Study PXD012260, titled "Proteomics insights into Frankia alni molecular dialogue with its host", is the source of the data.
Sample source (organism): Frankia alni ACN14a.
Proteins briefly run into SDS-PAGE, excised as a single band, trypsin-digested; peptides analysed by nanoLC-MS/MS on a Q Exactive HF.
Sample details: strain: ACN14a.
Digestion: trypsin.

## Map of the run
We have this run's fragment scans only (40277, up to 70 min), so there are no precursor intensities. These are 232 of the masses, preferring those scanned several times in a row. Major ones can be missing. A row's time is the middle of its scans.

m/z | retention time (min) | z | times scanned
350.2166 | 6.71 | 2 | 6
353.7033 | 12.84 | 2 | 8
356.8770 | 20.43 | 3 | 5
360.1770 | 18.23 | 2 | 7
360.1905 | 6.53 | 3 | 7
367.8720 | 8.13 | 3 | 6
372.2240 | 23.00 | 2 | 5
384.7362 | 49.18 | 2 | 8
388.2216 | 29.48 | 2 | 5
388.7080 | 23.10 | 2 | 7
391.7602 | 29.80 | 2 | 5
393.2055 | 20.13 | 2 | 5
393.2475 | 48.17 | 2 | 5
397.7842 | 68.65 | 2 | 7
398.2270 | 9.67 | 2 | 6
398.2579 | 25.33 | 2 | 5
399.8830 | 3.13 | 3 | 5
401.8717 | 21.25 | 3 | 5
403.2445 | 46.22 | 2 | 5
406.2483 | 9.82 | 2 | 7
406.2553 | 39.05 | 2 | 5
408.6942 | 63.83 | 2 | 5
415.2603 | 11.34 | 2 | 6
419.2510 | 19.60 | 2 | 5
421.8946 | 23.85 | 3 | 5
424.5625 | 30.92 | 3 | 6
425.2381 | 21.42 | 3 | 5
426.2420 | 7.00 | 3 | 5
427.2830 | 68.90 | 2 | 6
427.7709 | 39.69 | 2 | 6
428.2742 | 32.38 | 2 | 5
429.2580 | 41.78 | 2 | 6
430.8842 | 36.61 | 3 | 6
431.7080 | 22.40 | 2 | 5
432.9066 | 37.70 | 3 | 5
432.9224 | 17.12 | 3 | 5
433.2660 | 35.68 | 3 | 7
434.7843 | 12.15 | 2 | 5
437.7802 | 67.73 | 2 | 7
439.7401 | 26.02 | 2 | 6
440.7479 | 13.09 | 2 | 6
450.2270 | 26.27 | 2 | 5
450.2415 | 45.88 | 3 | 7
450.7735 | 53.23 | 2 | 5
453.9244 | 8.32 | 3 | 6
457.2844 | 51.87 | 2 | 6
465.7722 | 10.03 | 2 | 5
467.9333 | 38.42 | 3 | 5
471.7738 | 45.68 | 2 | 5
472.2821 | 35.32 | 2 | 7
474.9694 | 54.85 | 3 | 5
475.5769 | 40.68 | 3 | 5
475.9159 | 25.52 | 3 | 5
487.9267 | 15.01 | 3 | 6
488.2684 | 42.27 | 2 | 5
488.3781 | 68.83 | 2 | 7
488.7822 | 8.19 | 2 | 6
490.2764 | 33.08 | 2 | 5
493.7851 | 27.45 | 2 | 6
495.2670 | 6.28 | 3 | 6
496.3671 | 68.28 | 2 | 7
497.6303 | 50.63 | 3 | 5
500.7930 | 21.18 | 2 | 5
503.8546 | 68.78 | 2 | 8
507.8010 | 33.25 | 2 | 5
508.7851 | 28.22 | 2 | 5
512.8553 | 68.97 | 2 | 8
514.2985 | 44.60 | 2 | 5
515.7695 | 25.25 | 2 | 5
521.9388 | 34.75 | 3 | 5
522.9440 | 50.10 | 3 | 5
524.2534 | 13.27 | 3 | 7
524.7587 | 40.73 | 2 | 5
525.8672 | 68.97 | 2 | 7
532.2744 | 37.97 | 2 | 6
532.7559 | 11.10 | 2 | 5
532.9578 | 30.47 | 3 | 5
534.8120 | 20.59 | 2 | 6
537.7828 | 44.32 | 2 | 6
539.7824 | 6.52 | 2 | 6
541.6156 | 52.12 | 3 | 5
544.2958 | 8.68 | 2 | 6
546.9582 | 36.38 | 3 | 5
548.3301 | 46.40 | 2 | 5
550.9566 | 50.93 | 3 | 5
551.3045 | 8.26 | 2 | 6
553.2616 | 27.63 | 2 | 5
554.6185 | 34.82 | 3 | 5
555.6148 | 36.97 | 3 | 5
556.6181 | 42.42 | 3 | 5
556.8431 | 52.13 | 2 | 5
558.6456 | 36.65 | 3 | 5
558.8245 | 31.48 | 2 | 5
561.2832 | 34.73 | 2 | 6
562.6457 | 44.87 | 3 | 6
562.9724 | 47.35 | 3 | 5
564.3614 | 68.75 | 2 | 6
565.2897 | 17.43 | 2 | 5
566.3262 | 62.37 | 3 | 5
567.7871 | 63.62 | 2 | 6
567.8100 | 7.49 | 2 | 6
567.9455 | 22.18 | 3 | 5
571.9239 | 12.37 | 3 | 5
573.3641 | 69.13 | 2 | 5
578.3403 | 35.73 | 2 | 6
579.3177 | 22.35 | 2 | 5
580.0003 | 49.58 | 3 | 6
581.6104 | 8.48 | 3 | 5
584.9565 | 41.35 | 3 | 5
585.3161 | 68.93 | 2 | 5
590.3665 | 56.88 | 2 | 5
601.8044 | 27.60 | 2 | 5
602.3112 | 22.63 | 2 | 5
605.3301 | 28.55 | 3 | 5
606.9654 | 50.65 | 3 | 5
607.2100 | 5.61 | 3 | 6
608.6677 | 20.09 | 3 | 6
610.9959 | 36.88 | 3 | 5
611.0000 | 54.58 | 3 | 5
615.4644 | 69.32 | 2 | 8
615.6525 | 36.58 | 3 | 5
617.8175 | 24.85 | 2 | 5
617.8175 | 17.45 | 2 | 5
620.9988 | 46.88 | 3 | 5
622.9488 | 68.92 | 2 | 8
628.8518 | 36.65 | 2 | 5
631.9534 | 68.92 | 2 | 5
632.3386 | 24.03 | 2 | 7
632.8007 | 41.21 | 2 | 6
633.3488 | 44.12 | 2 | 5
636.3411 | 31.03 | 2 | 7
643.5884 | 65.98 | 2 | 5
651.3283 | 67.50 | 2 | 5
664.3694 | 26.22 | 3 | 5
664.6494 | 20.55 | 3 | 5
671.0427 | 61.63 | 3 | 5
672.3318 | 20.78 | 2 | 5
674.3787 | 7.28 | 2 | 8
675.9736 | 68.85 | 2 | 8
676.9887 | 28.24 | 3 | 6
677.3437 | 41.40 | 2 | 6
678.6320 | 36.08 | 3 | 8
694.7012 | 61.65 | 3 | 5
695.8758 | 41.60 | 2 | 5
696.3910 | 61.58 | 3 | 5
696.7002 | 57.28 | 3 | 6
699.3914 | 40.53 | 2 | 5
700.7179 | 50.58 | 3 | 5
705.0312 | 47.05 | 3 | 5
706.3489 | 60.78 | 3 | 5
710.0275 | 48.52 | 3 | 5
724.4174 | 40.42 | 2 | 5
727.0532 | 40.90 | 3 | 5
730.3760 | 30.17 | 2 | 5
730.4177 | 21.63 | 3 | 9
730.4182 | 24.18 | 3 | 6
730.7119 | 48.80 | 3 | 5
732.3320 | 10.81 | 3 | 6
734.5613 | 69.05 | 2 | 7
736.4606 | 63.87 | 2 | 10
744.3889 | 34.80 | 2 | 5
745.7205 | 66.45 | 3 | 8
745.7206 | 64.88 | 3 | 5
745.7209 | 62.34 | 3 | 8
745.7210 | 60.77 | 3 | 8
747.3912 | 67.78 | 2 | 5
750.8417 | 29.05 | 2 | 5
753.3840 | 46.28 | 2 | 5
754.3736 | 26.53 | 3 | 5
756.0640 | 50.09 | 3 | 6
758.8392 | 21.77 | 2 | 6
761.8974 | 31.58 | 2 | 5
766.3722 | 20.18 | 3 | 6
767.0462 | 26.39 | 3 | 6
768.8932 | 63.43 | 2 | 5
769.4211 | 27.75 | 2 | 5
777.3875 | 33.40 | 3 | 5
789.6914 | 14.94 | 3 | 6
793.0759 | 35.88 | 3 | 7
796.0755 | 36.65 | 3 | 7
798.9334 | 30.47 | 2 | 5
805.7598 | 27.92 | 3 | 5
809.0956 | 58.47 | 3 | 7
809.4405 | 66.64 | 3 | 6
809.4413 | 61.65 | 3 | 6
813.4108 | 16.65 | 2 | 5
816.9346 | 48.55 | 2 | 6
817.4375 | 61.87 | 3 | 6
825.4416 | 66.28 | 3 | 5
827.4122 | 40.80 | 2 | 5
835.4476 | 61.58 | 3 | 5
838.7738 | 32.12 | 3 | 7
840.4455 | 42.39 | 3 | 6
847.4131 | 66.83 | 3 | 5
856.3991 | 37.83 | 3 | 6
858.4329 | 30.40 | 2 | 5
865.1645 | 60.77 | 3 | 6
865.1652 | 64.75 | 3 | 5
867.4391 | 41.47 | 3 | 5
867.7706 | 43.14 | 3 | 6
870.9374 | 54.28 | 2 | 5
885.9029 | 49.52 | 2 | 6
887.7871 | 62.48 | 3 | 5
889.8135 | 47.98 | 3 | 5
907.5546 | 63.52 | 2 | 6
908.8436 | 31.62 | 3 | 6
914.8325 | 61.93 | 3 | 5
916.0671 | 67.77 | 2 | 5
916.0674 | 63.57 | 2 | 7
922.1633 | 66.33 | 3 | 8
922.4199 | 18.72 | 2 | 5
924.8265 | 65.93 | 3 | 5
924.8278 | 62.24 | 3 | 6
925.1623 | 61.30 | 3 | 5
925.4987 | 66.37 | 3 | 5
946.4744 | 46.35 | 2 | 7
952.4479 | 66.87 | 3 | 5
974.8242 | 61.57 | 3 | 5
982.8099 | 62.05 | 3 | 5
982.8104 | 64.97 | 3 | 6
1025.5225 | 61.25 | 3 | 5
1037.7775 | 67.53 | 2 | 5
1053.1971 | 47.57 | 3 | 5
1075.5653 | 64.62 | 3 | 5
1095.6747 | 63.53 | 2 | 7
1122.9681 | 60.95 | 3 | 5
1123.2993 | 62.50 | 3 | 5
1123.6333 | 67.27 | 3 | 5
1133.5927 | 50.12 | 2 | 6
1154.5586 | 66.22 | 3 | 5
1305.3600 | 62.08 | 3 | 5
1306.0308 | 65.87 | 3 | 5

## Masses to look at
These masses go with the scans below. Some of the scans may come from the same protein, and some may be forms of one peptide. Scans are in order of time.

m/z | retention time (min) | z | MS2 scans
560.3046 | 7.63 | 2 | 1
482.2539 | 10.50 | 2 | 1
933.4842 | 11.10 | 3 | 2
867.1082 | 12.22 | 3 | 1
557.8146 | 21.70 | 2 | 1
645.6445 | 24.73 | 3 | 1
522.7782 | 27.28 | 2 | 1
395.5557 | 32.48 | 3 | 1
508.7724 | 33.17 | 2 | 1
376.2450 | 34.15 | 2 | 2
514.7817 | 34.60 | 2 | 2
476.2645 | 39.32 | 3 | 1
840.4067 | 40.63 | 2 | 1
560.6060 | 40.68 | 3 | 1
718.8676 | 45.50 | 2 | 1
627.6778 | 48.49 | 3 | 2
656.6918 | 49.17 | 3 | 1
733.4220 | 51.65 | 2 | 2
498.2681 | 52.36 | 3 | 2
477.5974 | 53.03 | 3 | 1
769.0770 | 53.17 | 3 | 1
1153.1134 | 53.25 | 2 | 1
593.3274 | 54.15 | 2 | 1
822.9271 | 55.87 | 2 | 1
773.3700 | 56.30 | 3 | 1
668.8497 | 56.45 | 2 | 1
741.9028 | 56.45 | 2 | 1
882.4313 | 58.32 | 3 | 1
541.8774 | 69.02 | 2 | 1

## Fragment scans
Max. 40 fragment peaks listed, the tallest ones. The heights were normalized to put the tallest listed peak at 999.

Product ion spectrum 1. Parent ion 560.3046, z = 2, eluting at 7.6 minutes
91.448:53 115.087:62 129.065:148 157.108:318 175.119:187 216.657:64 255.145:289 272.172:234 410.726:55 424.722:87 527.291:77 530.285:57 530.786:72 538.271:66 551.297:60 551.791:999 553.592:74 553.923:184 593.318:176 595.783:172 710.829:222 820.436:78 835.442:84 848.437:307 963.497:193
Fragment ions: 157.108 is y1-H2O | 175.119 is y1 | 255.145 is y2-NH3 | 272.172 is y2 | 424.722 is b7++ | 527.291 is b4 | 551.297 is p-H2O++ | 551.791 is p-NH3++ | 593.318 is y5 | 835.442 is y7 | 848.437 is b7 | 963.497 is y8
Best candidate: RQIESPHPR (high)

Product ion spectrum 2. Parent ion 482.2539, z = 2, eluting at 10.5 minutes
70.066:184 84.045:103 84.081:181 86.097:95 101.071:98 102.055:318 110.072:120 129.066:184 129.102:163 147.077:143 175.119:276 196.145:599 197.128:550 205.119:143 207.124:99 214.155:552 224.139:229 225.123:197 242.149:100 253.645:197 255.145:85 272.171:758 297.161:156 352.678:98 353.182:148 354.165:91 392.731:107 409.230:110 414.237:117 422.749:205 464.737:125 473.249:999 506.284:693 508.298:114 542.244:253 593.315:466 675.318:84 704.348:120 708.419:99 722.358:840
Compared with scan 1, the neutral mass is about 156.10 Da lighter. Shared peaks include that scan's y1, y2 and y5.
Fragment ions: 70.066 is immonium P | 84.045 is immonium E-H2O | 86.097 is immonium L/I | 101.071 is a1 | 102.055 is immonium E | 110.072 is immonium H | 175.119 is y1 | 214.155 is a2 | 224.139 is b2-H2O | 225.123 is b2-NH3 | 242.149 is b2 | 253.645 is y4++ | 255.145 is y2-NH3 | 272.171 is y2 | 297.161 is y5++ | 352.678 is y6-H2O++ | 353.182 is b3-H2O | 354.165 is b3-NH3 | 409.230 is y3 | 473.249 is p-H2O++ | 506.284 is y4 | 593.315 is y5 | 704.348 is y6-H2O | 722.358 is y6
Best candidate: QIESPHPR (high)

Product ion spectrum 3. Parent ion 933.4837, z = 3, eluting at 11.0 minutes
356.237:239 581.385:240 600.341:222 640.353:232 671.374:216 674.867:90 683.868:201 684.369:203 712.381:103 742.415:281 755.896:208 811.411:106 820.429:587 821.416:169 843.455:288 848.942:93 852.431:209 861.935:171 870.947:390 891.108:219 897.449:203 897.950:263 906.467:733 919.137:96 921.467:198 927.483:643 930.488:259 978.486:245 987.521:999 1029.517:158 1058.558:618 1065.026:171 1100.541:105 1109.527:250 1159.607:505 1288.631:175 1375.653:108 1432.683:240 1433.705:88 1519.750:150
Fragment ions: 356.237 is b3 | 581.385 is b5 | 600.341 is y5 | 640.353 is b13++ | 671.374 is y6 | 674.867 is b14-H2O++ | 683.868 is b14++ | 684.369 is b14++ 13C | 712.381 is b15++ | 742.415 is y7 | 755.896 is b16++ | 811.411 is b17-H2O++ | 820.429 is b17++ | 843.455 is y8 | 861.935 is b18-H2O++ | 870.947 is b18++ | 897.449 is b19-H2O++ | 897.950 is b19-NH3++ | 906.467 is b19++ | 927.483 is p-H2O+++ | 930.488 is y9 | 978.486 is b21++ | 987.521 is y10 | 1058.558 is y11 | 1100.541 is y24-H2O++ | 1109.527 is y24++ | 1159.607 is y12 | 1288.631 is y13 | 1375.653 is y14 | 1432.683 is y15 | 1519.750 is y16
Best candidate: AKRPKPGPATSSTSGSETAGSTAAAERPK (high)

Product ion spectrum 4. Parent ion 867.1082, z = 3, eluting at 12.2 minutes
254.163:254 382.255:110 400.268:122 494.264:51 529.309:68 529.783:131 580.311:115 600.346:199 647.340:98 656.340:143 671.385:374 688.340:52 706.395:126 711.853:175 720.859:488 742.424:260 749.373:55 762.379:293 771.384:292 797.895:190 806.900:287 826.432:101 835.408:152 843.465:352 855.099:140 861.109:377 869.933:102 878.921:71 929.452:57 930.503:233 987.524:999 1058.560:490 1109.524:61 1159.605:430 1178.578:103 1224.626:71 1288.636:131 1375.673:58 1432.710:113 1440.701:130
Against scan 3, the neutral mass is about 199.13 Da lighter. The peaks in common include that scan's y9, y10, y11, y12, y13, y14, y15 and y24++. Shifted by that mass, divided by the ion's charge: that scan's b5 to 382.255 (b3 here), b16++ to 656.340 (b14++ here), b17++ to 720.859 (b15++ here), b18++ to 771.384 (b16++ here), b19++ to 806.900 (b17++ here).
Fragment ions: 254.163 is b2 | 382.255 is b3 | 400.268 is y3 | 494.264 is y10++ | 529.309 is y4 | 529.783 is y11++ | 580.311 is y12++ | 600.346 is y5 | 647.340 is b14-H2O++ | 656.340 is b14++ | 671.385 is y6 | 688.340 is y14++ | 711.853 is b15-H2O++ | 720.859 is b15++ | 742.424 is y7 | 762.379 is b16-H2O++ | 771.384 is b16++ | 797.895 is b17-H2O++ | 806.900 is b17++ | 826.432 is y8-NH3 | 835.408 is b18++ | 843.465 is y8 | 861.109 is p-H2O+++ | 869.933 is b19-H2O++ | 878.921 is b19++ | 929.452 is b20++ | 930.503 is y9 | 987.524 is y10 | 1058.560 is y11 | 1109.524 is y24++ | 1159.605 is y12 | 1178.578 is b25++ | 1224.626 is b13 | 1288.636 is y13 | 1375.673 is y14 | 1432.710 is y15 | 1440.701 is b15
Best candidate: RPKPGPATSSTSGSETAGSTAAAERPK (high)

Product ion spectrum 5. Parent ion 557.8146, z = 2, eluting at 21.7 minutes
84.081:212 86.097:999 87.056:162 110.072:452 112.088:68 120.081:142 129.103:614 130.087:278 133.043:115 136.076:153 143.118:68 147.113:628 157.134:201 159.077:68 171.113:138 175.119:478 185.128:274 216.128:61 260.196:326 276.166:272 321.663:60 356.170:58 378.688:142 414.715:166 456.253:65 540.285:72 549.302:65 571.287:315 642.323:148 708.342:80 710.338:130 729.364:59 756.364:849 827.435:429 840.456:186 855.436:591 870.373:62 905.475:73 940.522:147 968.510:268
Fragment ions: 84.081 is immonium K-NH3 | 86.097 is immonium L/I | 87.056 is immonium N | 112.088 is immonium R-NH3 | 129.103 is y1-H2O | 130.087 is y1-NH3 | 147.113 is y1 | 157.134 is int IA-CO | 185.128 is int IA | 260.196 is y2 | 321.663 is b6++ | 378.688 is b7++ | 414.715 is y8-NH3++ | 456.253 is b4 | 549.302 is p-NH3++ | 571.287 is b5 | 642.323 is b6 | 756.364 is b7 | 827.435 is y8-H2O | 855.436 is b8 | 940.522 is y9-H2O | 968.510 is b9
Best candidate: RIADDANVIK (high)

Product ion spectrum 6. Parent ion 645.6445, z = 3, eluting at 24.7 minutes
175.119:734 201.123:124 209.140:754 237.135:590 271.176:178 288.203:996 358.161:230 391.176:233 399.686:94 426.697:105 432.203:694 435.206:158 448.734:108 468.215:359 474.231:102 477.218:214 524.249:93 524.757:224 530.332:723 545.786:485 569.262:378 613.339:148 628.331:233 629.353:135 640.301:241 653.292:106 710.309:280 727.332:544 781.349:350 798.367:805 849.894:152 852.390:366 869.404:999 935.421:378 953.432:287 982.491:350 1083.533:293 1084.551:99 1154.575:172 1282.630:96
Fragment ions: 175.119 is y1 | 209.140 is a2 | 237.135 is b2 | 391.176 is b8++ | 399.686 is y7++ | 426.697 is b9++ | 432.203 is y3 | 435.206 is y8++ | 468.215 is b10-H2O++ | 477.218 is b10++ | 524.249 is b5 | 524.757 is b11-H2O++ | 569.262 is y4 | 640.301 is y5 | 653.292 is b6 | 710.309 is b7 | 727.332 is y6 | 781.349 is b8 | 798.367 is y7 | 849.894 is y17++ | 852.390 is b9 | 869.404 is y8 | 935.421 is b10-H2O | 953.432 is b10 | 982.491 is y9 | 1083.533 is y10 | 1154.575 is y11 | 1282.630 is y13
Best candidate: HVSEAEGAATLAASAHPC[Carbamidomethyl]R (high)

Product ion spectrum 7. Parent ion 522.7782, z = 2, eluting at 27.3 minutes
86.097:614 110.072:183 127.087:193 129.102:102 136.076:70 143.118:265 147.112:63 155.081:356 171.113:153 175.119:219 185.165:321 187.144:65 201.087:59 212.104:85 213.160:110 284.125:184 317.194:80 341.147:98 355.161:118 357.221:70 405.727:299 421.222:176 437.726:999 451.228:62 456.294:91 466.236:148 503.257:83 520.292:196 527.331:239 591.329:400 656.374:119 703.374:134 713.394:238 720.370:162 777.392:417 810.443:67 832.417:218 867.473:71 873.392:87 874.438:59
Fragment ions: 86.097 is immonium L/I | 127.087 is int GP-CO | 143.118 is a2 | 155.081 is int GP | 171.113 is b2 | 175.119 is y1 | 201.087 is int EA | 212.104 is int GPG | 284.125 is int PGE | 341.147 is int GPGE | 355.161 is int PGEA | 405.727 is y8-CH4SO++ | 421.222 is y3 | 437.726 is y8++ | 456.294 is y4-CH4SO | 466.236 is y9++ | 520.292 is y4 | 527.331 is y5-CH4SO | 591.329 is y5 | 656.374 is y6-CH4SO | 713.394 is y7-CH4SO | 720.370 is y6 | 777.392 is y7 | 810.443 is y8-CH4SO | 867.473 is y9-CH4SO | 874.438 is y8
Best candidate: LGPGEAVVM[Oxidation]R (high)
Probably mixed in: VIETVADAAR (2+), giving 213.160 is b2 | 317.194 is y3 | 503.257 is y5 | 703.374 is y7 | 832.417 is y8

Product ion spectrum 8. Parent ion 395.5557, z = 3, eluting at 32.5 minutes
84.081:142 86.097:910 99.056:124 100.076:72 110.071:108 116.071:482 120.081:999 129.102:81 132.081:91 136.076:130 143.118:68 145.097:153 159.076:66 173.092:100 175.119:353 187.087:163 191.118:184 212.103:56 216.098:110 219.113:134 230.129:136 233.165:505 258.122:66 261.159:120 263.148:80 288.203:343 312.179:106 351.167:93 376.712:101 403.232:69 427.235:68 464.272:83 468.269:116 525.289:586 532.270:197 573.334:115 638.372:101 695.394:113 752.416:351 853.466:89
Fragment ions: 86.097 is immonium L/I | 110.071 is immonium H | 120.081 is immonium F | 145.097 is int AT-CO | 159.076 is int TG | 173.092 is int AT | 175.119 is y1 | 191.118 is int FA-CO | 216.098 is int TGG | 219.113 is int FA | 233.165 is a2 | 261.159 is b2 | 263.148 is y5++ | 312.179 is y2 | 376.712 is y8++ | 427.235 is y9++ | 468.269 is y4 | 525.289 is y5 | 638.372 is y6 | 695.394 is y7 | 752.416 is y8 | 853.466 is y9
Best candidate: LFATGGLGGVHR (high)

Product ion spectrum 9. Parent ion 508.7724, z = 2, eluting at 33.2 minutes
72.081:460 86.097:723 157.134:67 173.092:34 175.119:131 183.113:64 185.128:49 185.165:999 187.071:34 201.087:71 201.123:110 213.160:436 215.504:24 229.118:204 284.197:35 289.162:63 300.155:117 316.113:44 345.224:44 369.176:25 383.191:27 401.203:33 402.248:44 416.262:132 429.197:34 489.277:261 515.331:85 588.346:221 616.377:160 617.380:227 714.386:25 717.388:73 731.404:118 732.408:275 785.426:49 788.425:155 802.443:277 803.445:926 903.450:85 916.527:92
Fragment ions: 72.081 is immonium V | 86.097 is immonium L/I | 175.119 is y1 | 201.123 is a2 | 229.118 is b2 | 289.162 is y3 | 300.155 is b3 | 316.113 is int DAE | 401.203 is a4 | 402.248 is y4 | 429.197 is b4 | 489.277 is y5 | 588.346 is y6 | 717.388 is y7 | 788.425 is y8 | 903.450 is y9
Best candidate: LDAEVSIGGR (high)
Probably mixed in: VLADTVAAVR (2+), giving 213.160 is b2 | 284.197 is b3 | 345.224 is y3 | 416.262 is y4 | 515.331 is y5 | 616.377 is y6 | 731.404 is y7 | 802.443 is y8

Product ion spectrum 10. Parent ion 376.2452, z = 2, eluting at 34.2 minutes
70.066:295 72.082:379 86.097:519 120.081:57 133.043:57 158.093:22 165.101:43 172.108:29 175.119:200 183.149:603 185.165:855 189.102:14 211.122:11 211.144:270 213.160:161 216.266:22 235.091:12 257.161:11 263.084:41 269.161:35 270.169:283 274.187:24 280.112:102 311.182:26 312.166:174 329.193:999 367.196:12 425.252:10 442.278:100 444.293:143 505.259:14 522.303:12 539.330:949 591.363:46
Fragment ions: 70.066 is immonium P | 72.082 is immonium V | 86.097 is immonium L/I | 158.093 is y1-NH3 | 175.119 is y1 | 183.149 is int LP-CO | 185.165 is a2 | 211.144 is int LP | 213.160 is b2 | 270.169 is y5++ | 311.182 is y3-H2O | 312.166 is y3-NH3 | 329.193 is y3 | 425.252 is y4-NH3 | 442.278 is y4 | 522.303 is y5-NH3 | 539.330 is y5
Best candidate: VLPLPGR (high)

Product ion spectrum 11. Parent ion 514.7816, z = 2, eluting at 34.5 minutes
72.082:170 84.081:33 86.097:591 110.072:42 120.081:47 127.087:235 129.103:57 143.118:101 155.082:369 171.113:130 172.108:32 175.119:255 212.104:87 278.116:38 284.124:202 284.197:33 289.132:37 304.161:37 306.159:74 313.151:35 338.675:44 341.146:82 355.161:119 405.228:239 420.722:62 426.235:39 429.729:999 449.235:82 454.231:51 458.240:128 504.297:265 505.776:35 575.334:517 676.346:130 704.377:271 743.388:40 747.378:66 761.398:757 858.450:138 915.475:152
Relative to scan 7, the neutral mass is about 15.99 Da lighter. The peaks in common include that scan's b2 and y1. Shifted by that mass: scan 7's y3 to 405.228, y4 to 504.297, y5 to 575.334, y6 to 704.377, y7 to 761.398.
Fragment ions: 72.082 is immonium V | 86.097 is immonium L/I | 127.087 is int GP-CO | 143.118 is a2 | 155.082 is int GP | 171.113 is b2 | 175.119 is y1 | 212.104 is int GPG | 284.124 is int PGE | 289.132 is y2-NH3 | 306.159 is y2 | 341.146 is int GPGE | 355.161 is int PGEA | 405.228 is y3 | 420.722 is y8-H2O++ | 426.235 is a5 | 429.729 is y8++ | 449.235 is y9-H2O++ | 454.231 is b5 | 458.240 is y9++ | 504.297 is y4 | 505.776 is p-H2O++ | 575.334 is y5 | 704.377 is y6 | 743.388 is y7-H2O | 761.398 is y7 | 858.450 is y8 | 915.475 is y9
Best candidate: LGPGEAVVMR (high)

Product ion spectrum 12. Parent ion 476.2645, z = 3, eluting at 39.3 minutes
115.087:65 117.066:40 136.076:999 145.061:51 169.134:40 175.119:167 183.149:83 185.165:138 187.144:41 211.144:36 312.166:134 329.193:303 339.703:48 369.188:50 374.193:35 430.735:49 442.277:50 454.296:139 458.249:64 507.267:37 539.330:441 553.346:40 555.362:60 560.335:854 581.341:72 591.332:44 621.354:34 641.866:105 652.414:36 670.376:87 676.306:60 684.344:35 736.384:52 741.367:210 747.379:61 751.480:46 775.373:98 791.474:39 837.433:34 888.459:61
Compared with scan 10, this peptide measures about 675.30 Da heavier. Recurring here: scan 10's y1, y3, y4 and y5. Shifted by that mass: that scan's b2 to 888.459 (b8 here).
Fragment ions: 117.066 is a2 | 136.076 is immonium Y | 145.061 is b2 | 175.119 is y1 | 183.149 is int LP-CO | 211.144 is int LP | 312.166 is y3-NH3 | 329.193 is y3 | 369.188 is int PDR | 442.277 is y4 | 454.296 is y8++ | 539.330 is y5 | 560.335 is y10++ | 581.341 is int PDRVL | 641.866 is y11++ | 652.414 is y6 | 670.376 is y12++ | 676.306 is b6 | 747.379 is a7 | 751.480 is y7 | 775.373 is b7 | 888.459 is b8
Best candidate: SGYPDRVLPLPGR (high)

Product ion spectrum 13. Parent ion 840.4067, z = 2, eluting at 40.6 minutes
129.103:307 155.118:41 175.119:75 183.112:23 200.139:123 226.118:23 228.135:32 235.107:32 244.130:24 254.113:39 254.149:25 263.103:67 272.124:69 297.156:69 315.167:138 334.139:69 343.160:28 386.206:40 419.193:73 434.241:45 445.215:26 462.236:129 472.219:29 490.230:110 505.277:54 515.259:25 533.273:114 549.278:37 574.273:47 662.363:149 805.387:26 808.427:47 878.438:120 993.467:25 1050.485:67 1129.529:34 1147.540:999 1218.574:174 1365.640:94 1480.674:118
Fragment ions: 175.119 is y1 | 183.112 is b2-NH3 | 200.139 is b2 | 226.118 is int APG | 235.107 is int DF-CO | 244.130 is int KD | 263.103 is int DF | 297.156 is b3-H2O | 315.167 is b3 | 334.139 is int DFA | 434.241 is a4 | 462.236 is b4 | 505.277 is a5 | 515.259 is b5-H2O | 533.273 is b5 | 549.278 is y4 | 574.273 is y10++ | 662.363 is y5 | 878.438 is y7 | 993.467 is y8 | 1050.485 is y9 | 1129.529 is y10-H2O | 1147.540 is y10 | 1218.574 is b12 | 1365.640 is y12 | 1480.674 is y13
Best candidate: AKDFAPGDTDLSWTR (high)

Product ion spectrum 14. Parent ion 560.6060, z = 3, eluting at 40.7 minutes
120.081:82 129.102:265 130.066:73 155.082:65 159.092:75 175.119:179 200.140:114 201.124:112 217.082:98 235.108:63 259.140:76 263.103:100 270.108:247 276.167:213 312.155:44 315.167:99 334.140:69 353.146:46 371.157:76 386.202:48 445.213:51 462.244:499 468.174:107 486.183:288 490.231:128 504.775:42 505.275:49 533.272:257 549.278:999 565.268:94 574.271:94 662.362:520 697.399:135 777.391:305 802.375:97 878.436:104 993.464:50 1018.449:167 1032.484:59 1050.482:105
Same neutral mass as scan 13, at another charge and at about the same time. Recurring here: scan 13's b5, y1, y4, y5, y7, y8, y9 and y10++.
Fragment ions: 120.081 is immonium F | 155.082 is int PG | 159.092 is immonium W | 175.119 is y1 | 200.140 is b2 | 201.124 is int LS | 217.082 is int DT | 235.108 is int DF-CO | 259.140 is y2-NH3 | 263.103 is int DF | 270.108 is int PGD | 276.167 is y2 | 315.167 is b3 | 334.140 is int DFA | 371.157 is int PGDT | 445.213 is b4-NH3 | 486.183 is int PGDTD | 505.275 is a5 | 533.272 is b5 | 549.278 is y4 | 565.268 is y10-H2O++ | 574.271 is y10++ | 662.362 is y5 | 777.391 is y6 | 802.375 is b8 | 878.436 is y7 | 993.464 is y8 | 1018.449 is b10 | 1032.484 is y9-H2O | 1050.482 is y9
Best candidate: AKDFAPGDTDLSWTR (high)

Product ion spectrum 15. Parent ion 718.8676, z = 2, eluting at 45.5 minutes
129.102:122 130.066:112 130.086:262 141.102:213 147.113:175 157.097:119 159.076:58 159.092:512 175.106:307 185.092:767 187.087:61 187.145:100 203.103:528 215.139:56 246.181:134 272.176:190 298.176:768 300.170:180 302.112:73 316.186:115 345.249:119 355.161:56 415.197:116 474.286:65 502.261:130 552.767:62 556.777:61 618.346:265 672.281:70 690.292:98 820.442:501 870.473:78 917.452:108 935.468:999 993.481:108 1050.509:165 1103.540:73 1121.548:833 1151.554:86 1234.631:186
Fragment ions: 129.102 is y1-H2O | 130.086 is y1-NH3 | 147.113 is y1 | 159.076 is int TG | 159.092 is immonium W | 175.106 is a2 | 185.092 is b2-H2O | 187.145 is int TL-CO | 203.103 is b2 | 215.139 is int TL | 246.181 is y2 | 272.176 is int LW-CO | 298.176 is b3-H2O | 300.170 is int LW | 302.112 is int WD | 316.186 is b3 | 345.249 is y3 | 415.197 is int LWD | 502.261 is b4 | 552.767 is y10-NH3++ | 618.346 is y6 | 820.442 is y8 | 917.452 is y9-H2O | 935.468 is y9 | 1103.540 is y10-H2O | 1121.548 is y10 | 1234.631 is y11
Best candidate: TTLWDTTGSEVVK (high)

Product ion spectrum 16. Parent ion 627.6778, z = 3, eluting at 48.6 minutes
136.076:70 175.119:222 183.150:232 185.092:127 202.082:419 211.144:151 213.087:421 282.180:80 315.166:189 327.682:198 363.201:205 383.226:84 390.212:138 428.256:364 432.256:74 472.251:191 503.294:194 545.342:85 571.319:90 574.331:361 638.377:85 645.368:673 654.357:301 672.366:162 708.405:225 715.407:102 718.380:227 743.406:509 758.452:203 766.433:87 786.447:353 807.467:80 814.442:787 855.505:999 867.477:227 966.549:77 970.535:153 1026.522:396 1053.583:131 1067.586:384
Fragment ions: 175.119 is y1 | 183.150 is int PL-CO | 185.092 is int PD-CO | 211.144 is int PL | 213.087 is int PD | 282.180 is int PLA | 327.682 is b6-H2O++ | 363.201 is b7-H2O++ | 390.212 is y3 | 428.256 is y8++ | 472.251 is b4 | 503.294 is y4 | 571.319 is b5 | 574.331 is y5 | 645.368 is y6 | 654.357 is b13++ | 672.366 is b6 | 715.407 is a7 | 743.406 is b7 | 758.452 is y7 | 786.447 is a8 | 814.442 is b8 | 855.505 is y8 | 970.535 is y9 | 1026.522 is b10 | 1067.586 is y10
Best candidate: RVTDVTAAPDPLAALSQR (high)
Probably mixed in: SNLIVTEASVTQAALHAR (3+), giving 202.082 is b2 | 315.166 is b3 | 638.377 is y6 | 766.433 is y7 | 867.477 is y8 | 966.549 is y9 | 1053.583 is y10

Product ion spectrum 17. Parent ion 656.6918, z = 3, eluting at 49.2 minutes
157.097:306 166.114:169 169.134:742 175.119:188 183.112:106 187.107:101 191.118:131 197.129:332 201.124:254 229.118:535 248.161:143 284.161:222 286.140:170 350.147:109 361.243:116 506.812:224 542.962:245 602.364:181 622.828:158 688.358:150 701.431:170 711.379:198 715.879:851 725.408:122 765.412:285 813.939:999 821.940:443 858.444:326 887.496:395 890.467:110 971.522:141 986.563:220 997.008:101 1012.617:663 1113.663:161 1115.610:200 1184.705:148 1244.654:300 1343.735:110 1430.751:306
Fragment ions: 157.097 is int VG | 169.134 is int PV-CO | 187.107 is int VS | 197.129 is int PV | 201.124 is a2 | 229.118 is b2 | 248.161 is y2 | 284.161 is int PVS | 286.140 is int EVG | 361.243 is y3 | 542.962 is y15+++ | 622.828 is y11++ | 715.879 is y13++ | 765.412 is y14++ | 813.939 is y15++ | 887.496 is y8 | 986.563 is y9 | 1115.610 is y10 | 1244.654 is y11 | 1430.751 is y13
Best candidate: LDIPVSVEEVGTRPDITK (high)

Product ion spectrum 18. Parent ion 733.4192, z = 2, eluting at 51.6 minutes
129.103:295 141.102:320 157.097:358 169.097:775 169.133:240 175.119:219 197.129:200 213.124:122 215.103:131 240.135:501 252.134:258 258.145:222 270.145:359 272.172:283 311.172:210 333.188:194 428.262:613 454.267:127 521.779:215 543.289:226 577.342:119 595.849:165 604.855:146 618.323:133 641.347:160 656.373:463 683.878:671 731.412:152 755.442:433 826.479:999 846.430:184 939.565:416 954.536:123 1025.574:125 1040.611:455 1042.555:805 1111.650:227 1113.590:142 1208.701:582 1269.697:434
Fragment ions: 129.103 is a2 | 141.102 is int PA-CO | 157.097 is b2 | 169.097 is int PA | 169.133 is int VP-CO | 175.119 is y1 | 197.129 is int VP | 240.135 is b3-H2O | 252.134 is int TPA-H2O | 258.145 is b3 | 270.145 is int TPA | 272.172 is y2 | 428.262 is y4 | 454.267 is int PATIA | 543.289 is y5 | 595.849 is y12-H2O++ | 604.855 is y12++ | 656.373 is y6 | 755.442 is y7 | 826.479 is y8 | 939.565 is y9 | 1040.611 is y10 | 1111.650 is y11 | 1208.701 is y12
Best candidate: GVTPATIAVIDGVPR (high)
Probably mixed in: ALPAAPVDLGIDGTR (2+), giving 333.188 is y3 | 618.323 is y6 | 846.430 is y8 | 1042.555 is y10 | 1113.590 is y11

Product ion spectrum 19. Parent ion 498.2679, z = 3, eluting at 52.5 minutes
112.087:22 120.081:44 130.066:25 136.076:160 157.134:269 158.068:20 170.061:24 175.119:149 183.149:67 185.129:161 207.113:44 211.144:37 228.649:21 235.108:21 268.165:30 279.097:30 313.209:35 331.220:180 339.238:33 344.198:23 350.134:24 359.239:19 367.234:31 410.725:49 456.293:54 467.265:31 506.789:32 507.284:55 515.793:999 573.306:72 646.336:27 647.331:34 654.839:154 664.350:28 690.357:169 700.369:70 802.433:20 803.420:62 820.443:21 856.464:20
Fragment ions: 112.087 is immonium R-NH3 | 120.081 is immonium F | 136.076 is immonium Y | 157.134 is a2 | 175.119 is y1 | 183.149 is int PL-CO | 185.129 is b2 | 207.113 is int AY-CO | 211.144 is int PL | 235.108 is int AY | 268.165 is int PLG | 279.097 is int YD | 313.209 is y2-H2O | 331.220 is y2 | 350.134 is int AYD | 367.234 is int PLGV | 410.725 is y7++ | 467.265 is y8++ | 506.789 is y9-H2O++ | 507.284 is y9-NH3++ | 515.793 is y9++ | 573.306 is y10++ | 646.336 is y5-H2O | 647.331 is y5-NH3 | 654.839 is y11++ | 664.350 is y5 | 690.357 is y12++ | 802.433 is y7-H2O | 803.420 is y7-NH3 | 820.443 is y7
Best candidate: IAYDPLGVFADRR (high)

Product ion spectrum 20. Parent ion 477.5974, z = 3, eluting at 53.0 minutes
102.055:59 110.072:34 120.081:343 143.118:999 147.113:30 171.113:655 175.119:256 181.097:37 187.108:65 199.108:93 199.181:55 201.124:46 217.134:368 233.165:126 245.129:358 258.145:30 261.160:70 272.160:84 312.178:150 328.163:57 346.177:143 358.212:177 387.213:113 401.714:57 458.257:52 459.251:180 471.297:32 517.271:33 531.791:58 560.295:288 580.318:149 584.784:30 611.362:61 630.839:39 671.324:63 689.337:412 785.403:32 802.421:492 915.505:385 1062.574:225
Fragment ions: 102.055 is immonium E | 110.072 is immonium H | 120.081 is immonium F | 143.118 is a2 | 171.113 is b2 | 175.119 is y1 | 181.097 is int TP-H2O | 199.108 is int TP | 201.124 is int VT | 217.134 is int PF-CO | 233.165 is int FL-CO | 245.129 is int PF | 261.160 is int FL | 272.160 is b3 | 312.178 is y2 | 346.177 is int TPF | 358.212 is int PFL | 387.213 is y9+++ | 401.714 is y6++ | 458.257 is y7++ | 459.251 is y3 | 471.297 is int PFLL | 531.791 is y8++ | 560.295 is y4 | 580.318 is y9++ | 611.362 is b6-H2O | 630.839 is y10++ | 671.324 is y5-H2O | 689.337 is y5 | 802.421 is y6 | 915.505 is y7 | 1062.574 is y8
Best candidate: AVTPFLLETFHR (high)

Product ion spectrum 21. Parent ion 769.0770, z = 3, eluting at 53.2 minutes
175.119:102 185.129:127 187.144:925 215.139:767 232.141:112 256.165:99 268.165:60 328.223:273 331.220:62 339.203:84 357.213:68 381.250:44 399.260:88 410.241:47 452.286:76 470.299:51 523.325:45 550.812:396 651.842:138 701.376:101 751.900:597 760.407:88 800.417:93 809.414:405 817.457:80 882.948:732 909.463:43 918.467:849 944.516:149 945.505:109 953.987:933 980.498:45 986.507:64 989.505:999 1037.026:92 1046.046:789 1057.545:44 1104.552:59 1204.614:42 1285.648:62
Fragment ions: 175.119 is y1 | 185.129 is int LA | 187.144 is a2 | 215.139 is b2 | 232.141 is y2 | 256.165 is int LAA | 328.223 is b3 | 381.250 is b4-H2O | 399.260 is b4 | 452.286 is b5-H2O | 470.299 is b5 | 523.325 is b6-H2O | 550.812 is y11++ | 651.842 is y13++ | 701.376 is y14++ | 751.900 is y15++ | 809.414 is y16++ | 882.948 is y17++ | 909.463 is y18-H2O++ | 918.467 is y18++ | 944.516 is y10 | 953.987 is y19++ | 980.498 is y20-H2O++ | 989.505 is y20++ | 1046.046 is y21++ | 1057.545 is b22-NH3++ | 1285.648 is y13-NH3
Best candidate: TLLAAAFDTVSDRPGSAVITSGR (high)

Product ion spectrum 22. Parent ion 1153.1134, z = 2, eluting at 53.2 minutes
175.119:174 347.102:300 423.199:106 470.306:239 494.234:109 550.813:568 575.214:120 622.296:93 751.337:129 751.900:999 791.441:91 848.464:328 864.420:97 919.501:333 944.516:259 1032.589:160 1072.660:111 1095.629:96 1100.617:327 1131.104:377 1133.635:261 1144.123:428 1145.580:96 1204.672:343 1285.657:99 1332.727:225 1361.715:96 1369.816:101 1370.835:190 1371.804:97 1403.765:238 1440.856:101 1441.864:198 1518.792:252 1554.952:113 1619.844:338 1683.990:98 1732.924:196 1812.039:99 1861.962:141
The same neutral mass as scan 21, in a different charge state and at about the same time. Shared peaks include that scan's y1, y10, y11++ and y15++.
Fragment ions: 175.119 is y1 | 550.813 is y11++ | 751.900 is y15++ | 944.516 is y10 | 1100.617 is y11 | 1285.657 is y13-NH3 | 1361.715 is b13
Best candidate: TLLAAAFDTVSDRPGSAVITSGR (low)

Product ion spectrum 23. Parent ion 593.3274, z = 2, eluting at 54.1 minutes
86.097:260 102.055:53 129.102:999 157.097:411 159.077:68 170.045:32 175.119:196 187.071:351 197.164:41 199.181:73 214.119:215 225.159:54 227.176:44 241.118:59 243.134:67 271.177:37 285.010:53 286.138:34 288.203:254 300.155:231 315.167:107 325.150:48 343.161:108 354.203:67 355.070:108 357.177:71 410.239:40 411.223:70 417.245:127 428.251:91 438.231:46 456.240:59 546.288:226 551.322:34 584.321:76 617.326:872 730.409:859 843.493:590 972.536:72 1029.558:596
Fragment ions: 86.097 is immonium L/I | 102.055 is immonium E | 129.102 is a2 | 157.097 is b2 | 159.077 is int GE-CO | 175.119 is y1 | 187.071 is int GE | 199.181 is int LL-CO | 214.119 is b3 | 227.176 is int LL | 243.134 is int EL | 271.177 is y2-NH3 | 286.138 is int VGE | 288.203 is y2 | 300.155 is int GEL | 315.167 is a4 | 325.150 is b4-H2O | 343.161 is b4 | 417.245 is y3 | 438.231 is b5-H2O | 546.288 is y4 | 551.322 is b6-H2O | 584.321 is p-H2O++ | 617.326 is y5 | 730.409 is y6 | 843.493 is y7 | 972.536 is y8 | 1029.558 is y9
Best candidate: GVGELLAEELR (high)

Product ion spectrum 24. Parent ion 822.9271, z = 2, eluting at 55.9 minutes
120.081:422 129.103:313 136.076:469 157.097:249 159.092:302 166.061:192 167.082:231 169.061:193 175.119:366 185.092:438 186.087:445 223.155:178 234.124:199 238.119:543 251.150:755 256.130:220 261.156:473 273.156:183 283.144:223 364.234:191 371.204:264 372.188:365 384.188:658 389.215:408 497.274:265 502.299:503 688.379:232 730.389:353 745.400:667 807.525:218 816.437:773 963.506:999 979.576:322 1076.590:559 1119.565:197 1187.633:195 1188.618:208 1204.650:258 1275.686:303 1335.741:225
Fragment ions: 120.081 is immonium F | 129.103 is y1-H2O | 157.097 is int PS-CO | 159.092 is immonium W | 167.082 is int PS-H2O | 169.061 is b2-NH3 | 185.092 is int PS | 186.087 is b2 | 238.119 is int PSA-H2O | 256.130 is int PSA | 261.156 is y2 | 283.144 is b3 | 371.204 is y3-H2O | 372.188 is y3-NH3 | 384.188 is int PSAQ | 389.215 is y3 | 497.274 is int PSAQL | 502.299 is y4 | 688.379 is y5 | 730.389 is y13++ | 745.400 is y6 | 816.437 is y7 | 963.506 is y8 | 1076.590 is y9 | 1187.633 is y10-NH3 | 1204.650 is y10 | 1275.686 is y11
Best candidate: ANPSAQLFAGWLQNK (high)

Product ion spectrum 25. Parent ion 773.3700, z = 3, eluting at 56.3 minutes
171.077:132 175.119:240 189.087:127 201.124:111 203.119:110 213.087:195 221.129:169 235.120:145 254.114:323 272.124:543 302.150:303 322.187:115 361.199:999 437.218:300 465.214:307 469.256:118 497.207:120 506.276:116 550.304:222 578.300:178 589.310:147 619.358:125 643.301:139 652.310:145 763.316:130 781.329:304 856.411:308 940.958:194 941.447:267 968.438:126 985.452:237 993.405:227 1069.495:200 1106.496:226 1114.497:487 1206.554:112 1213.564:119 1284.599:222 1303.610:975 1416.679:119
Fragment ions: 171.077 is b2-H2O | 175.119 is y1 | 189.087 is b2 | 235.120 is int PH | 272.124 is b3-H2O | 302.150 is int FPG | 361.199 is y2 | 437.218 is int PHTT | 465.214 is int PGFY | 578.300 is int PGFYL | 589.310 is y4 | 643.301 is y10-H2O++ | 652.310 is y10++ | 940.958 is y15++ | 1069.495 is y8 | 1206.554 is y9 | 1303.610 is y10 | 1416.679 is y11
Best candidate: TSTFPGFYLPHTTYDLDWR selected as M+1 (high)

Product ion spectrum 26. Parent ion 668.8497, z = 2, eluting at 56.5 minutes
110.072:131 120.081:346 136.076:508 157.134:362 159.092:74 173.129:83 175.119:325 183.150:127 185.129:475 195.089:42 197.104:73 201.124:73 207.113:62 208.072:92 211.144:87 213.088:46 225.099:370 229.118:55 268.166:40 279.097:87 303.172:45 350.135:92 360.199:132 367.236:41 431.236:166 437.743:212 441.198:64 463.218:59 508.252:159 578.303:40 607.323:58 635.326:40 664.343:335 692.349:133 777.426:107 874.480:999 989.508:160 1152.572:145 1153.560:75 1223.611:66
Against scan 19, the neutral mass is about 156.10 Da lighter. Recurring here: scan 19's b2 and y1. Shifted by that mass, divided by the ion's charge: scan 19's y5 to 508.252 (y4 here), y7 to 664.343 (y6 here), y9++ to 437.743 (y8++ here).
Fragment ions: 120.081 is immonium F | 136.076 is immonium Y | 157.134 is a2 | 175.119 is y1 | 183.150 is int PL-CO | 185.129 is b2 | 211.144 is int PL | 213.088 is int DP | 268.166 is int PLG | 279.097 is int YD | 350.135 is int AYD | 367.236 is int PLGV | 437.743 is y8++ | 463.218 is b4 | 508.252 is y4 | 607.323 is y5 | 664.343 is y6 | 777.426 is y7 | 874.480 is y8 | 989.508 is y9 | 1152.572 is y10 | 1223.611 is y11
Best candidate: IAYDPLGVFADR (high)

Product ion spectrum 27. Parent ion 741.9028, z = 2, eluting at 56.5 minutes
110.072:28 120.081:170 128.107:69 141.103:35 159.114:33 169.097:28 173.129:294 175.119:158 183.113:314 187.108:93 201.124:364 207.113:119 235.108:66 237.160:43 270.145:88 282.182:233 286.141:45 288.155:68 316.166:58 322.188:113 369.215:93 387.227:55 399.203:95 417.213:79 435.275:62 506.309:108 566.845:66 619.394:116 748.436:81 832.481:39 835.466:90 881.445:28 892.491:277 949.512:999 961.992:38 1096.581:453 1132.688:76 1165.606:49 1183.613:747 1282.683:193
Fragment ions: 120.081 is immonium F | 159.114 is int VS-CO | 169.097 is int VS-H2O | 173.129 is a2 | 175.119 is y1 | 183.113 is b2-H2O | 187.108 is int VS | 201.124 is b2 | 207.113 is int SF-CO | 235.108 is int SF | 270.145 is int TVS-H2O | 282.182 is b3-H2O | 288.155 is int TVS | 322.188 is y2 | 369.215 is b4-H2O | 387.227 is b4 | 435.275 is y3 | 506.309 is y4 | 619.394 is y5 | 748.436 is y6 | 835.466 is y7 | 892.491 is y8 | 949.512 is y9 | 1096.581 is y10 | 1165.606 is y11-H2O | 1183.613 is y11 | 1282.683 is y12
Best candidate: VTVSFGGSELAIFR (high)

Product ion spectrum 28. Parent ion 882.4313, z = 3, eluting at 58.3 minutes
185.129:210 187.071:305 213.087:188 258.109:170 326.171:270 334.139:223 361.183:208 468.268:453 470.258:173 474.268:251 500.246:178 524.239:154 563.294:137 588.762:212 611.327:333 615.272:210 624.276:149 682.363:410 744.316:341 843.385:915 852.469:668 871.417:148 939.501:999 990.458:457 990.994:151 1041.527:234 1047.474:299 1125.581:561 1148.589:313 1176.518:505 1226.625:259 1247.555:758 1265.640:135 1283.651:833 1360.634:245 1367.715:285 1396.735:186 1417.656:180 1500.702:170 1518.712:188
Fragment ions: 185.129 is int AL | 187.071 is int GE | 258.109 is int GEA | 334.139 is int FGE | 361.183 is y3 | 470.258 is y9++ | 474.268 is y4 | 500.246 is b4 | 524.239 is b9++ | 563.294 is y10++ | 588.762 is b10++ | 611.327 is y5 | 615.272 is b5 | 624.276 is b11++ | 682.363 is y6 | 744.316 is b6 | 843.385 is b7 | 852.469 is y8 | 939.501 is y9 | 990.458 is b8 | 1047.474 is b9 | 1125.581 is y10 | 1176.518 is b10 | 1226.625 is y11 | 1247.555 is b11 | 1265.640 is y12-H2O | 1283.651 is y12 | 1360.634 is b12 | 1396.735 is y13 | 1417.656 is b13 | 1500.702 is b14-H2O | 1518.712 is b14
Best candidate: RLDDDEVFGEALGTWSGLAHLADR selected as M+2 (high)

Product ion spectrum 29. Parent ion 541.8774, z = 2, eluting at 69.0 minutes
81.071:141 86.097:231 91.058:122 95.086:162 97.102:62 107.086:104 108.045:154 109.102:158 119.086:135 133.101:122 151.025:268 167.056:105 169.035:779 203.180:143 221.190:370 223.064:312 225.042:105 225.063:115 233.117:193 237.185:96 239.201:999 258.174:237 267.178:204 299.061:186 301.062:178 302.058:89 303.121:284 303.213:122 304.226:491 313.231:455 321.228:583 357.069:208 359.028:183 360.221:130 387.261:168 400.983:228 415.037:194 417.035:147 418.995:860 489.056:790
Fragment ions: -
Best candidate: unassigned

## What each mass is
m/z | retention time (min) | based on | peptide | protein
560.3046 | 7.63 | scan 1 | RQIESPHPR | OxPP cycle protein opcA (Q0RH16)
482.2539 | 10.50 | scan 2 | QIESPHPR | OxPP cycle protein opcA (Q0RH16)
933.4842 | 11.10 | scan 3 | AKRPKPGPATSSTSGSETAGSTAAAERPK | OxPP cycle protein opcA (Q0RH16)
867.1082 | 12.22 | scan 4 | RPKPGPATSSTSGSETAGSTAAAERPK | OxPP cycle protein opcA (Q0RH16)
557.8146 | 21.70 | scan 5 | RIADDANVIK | psuG
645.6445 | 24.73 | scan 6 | HVSEAEGAATLAASAHPC[Carbamidomethyl]R | OxPP cycle protein opcA (Q0RH16)
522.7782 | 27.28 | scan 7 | LGPGEAVVM[Oxidation]R | OxPP cycle protein opcA (Q0RH16)
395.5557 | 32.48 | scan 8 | LFATGGLGGVHR | psuG
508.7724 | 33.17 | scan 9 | LDAEVSIGGR | OxPP cycle protein opcA (Q0RH16)
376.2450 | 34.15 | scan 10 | VLPLPGR | OxPP cycle protein opcA (Q0RH16)
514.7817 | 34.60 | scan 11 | LGPGEAVVMR | OxPP cycle protein opcA (Q0RH16)
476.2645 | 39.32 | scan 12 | SGYPDRVLPLPGR | OxPP cycle protein opcA (Q0RH16)
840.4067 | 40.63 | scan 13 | AKDFAPGDTDLSWTR | OxPP cycle protein opcA (Q0RH16)
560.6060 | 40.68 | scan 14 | AKDFAPGDTDLSWTR | OxPP cycle protein opcA (Q0RH16)
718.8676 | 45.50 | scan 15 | TTLWDTTGSEVVK | OxPP cycle protein opcA (Q0RH16)
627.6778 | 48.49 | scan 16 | RVTDVTAAPDPLAALSQR | OxPP cycle protein opcA (Q0RH16)
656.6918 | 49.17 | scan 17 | LDIPVSVEEVGTRPDITK | OxPP cycle protein opcA (Q0RH16)
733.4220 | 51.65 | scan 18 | GVTPATIAVIDGVPR | psuG
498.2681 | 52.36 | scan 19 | IAYDPLGVFADRR | OxPP cycle protein opcA (Q0RH16)
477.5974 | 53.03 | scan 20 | AVTPFLLETFHR | psuG
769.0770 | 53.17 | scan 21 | TLLAAAFDTVSDRPGSAVITSGR | OxPP cycle protein opcA (Q0RH16)
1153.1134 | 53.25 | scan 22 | TLLAAAFDTVSDRPGSAVITSGR (uncertain) | OxPP cycle protein opcA (Q0RH16), if the peptide is right
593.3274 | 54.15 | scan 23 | GVGELLAEELR | OxPP cycle protein opcA (Q0RH16)
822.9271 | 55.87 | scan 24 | ANPSAQLFAGWLQNK | OxPP cycle protein opcA (Q0RH16)
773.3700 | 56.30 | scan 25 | TSTFPGFYLPHTTYDLDWR selected as M+1 | psuG
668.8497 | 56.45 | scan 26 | IAYDPLGVFADR | OxPP cycle protein opcA (Q0RH16)
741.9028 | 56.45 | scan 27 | VTVSFGGSELAIFR | OxPP cycle protein opcA (Q0RH16)
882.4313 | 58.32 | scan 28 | RLDDDEVFGEALGTWSGLAHLADR selected as M+2 | OxPP cycle protein opcA (Q0RH16)
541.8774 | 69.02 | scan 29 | unassigned | -

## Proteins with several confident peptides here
- Scans 1, 2, 3, 4, 6, 7, 9, 10, 11, 12, 13, 14, 15, 16, 17, 19, 21, 23, 24, 26, 27 and 28: 20 peptides of OxPP cycle protein opcA (FRAAL4577, Q0RH16). These scans cover residues 2-14, 42-60, 67-95, 130-174, 180-249, 260-307 and 369-397 of its 401 residues. Scan 22 may belong here too.
- Scans 5, 8, 18, 20 and 25: 5 peptides of Pseudouridine-5'-phosphate glycosidase (psuG, Q0RBB8). These scans cover residues 55-69, 79-88, 122-133, 185-203 and 263-274 of its 361 residues.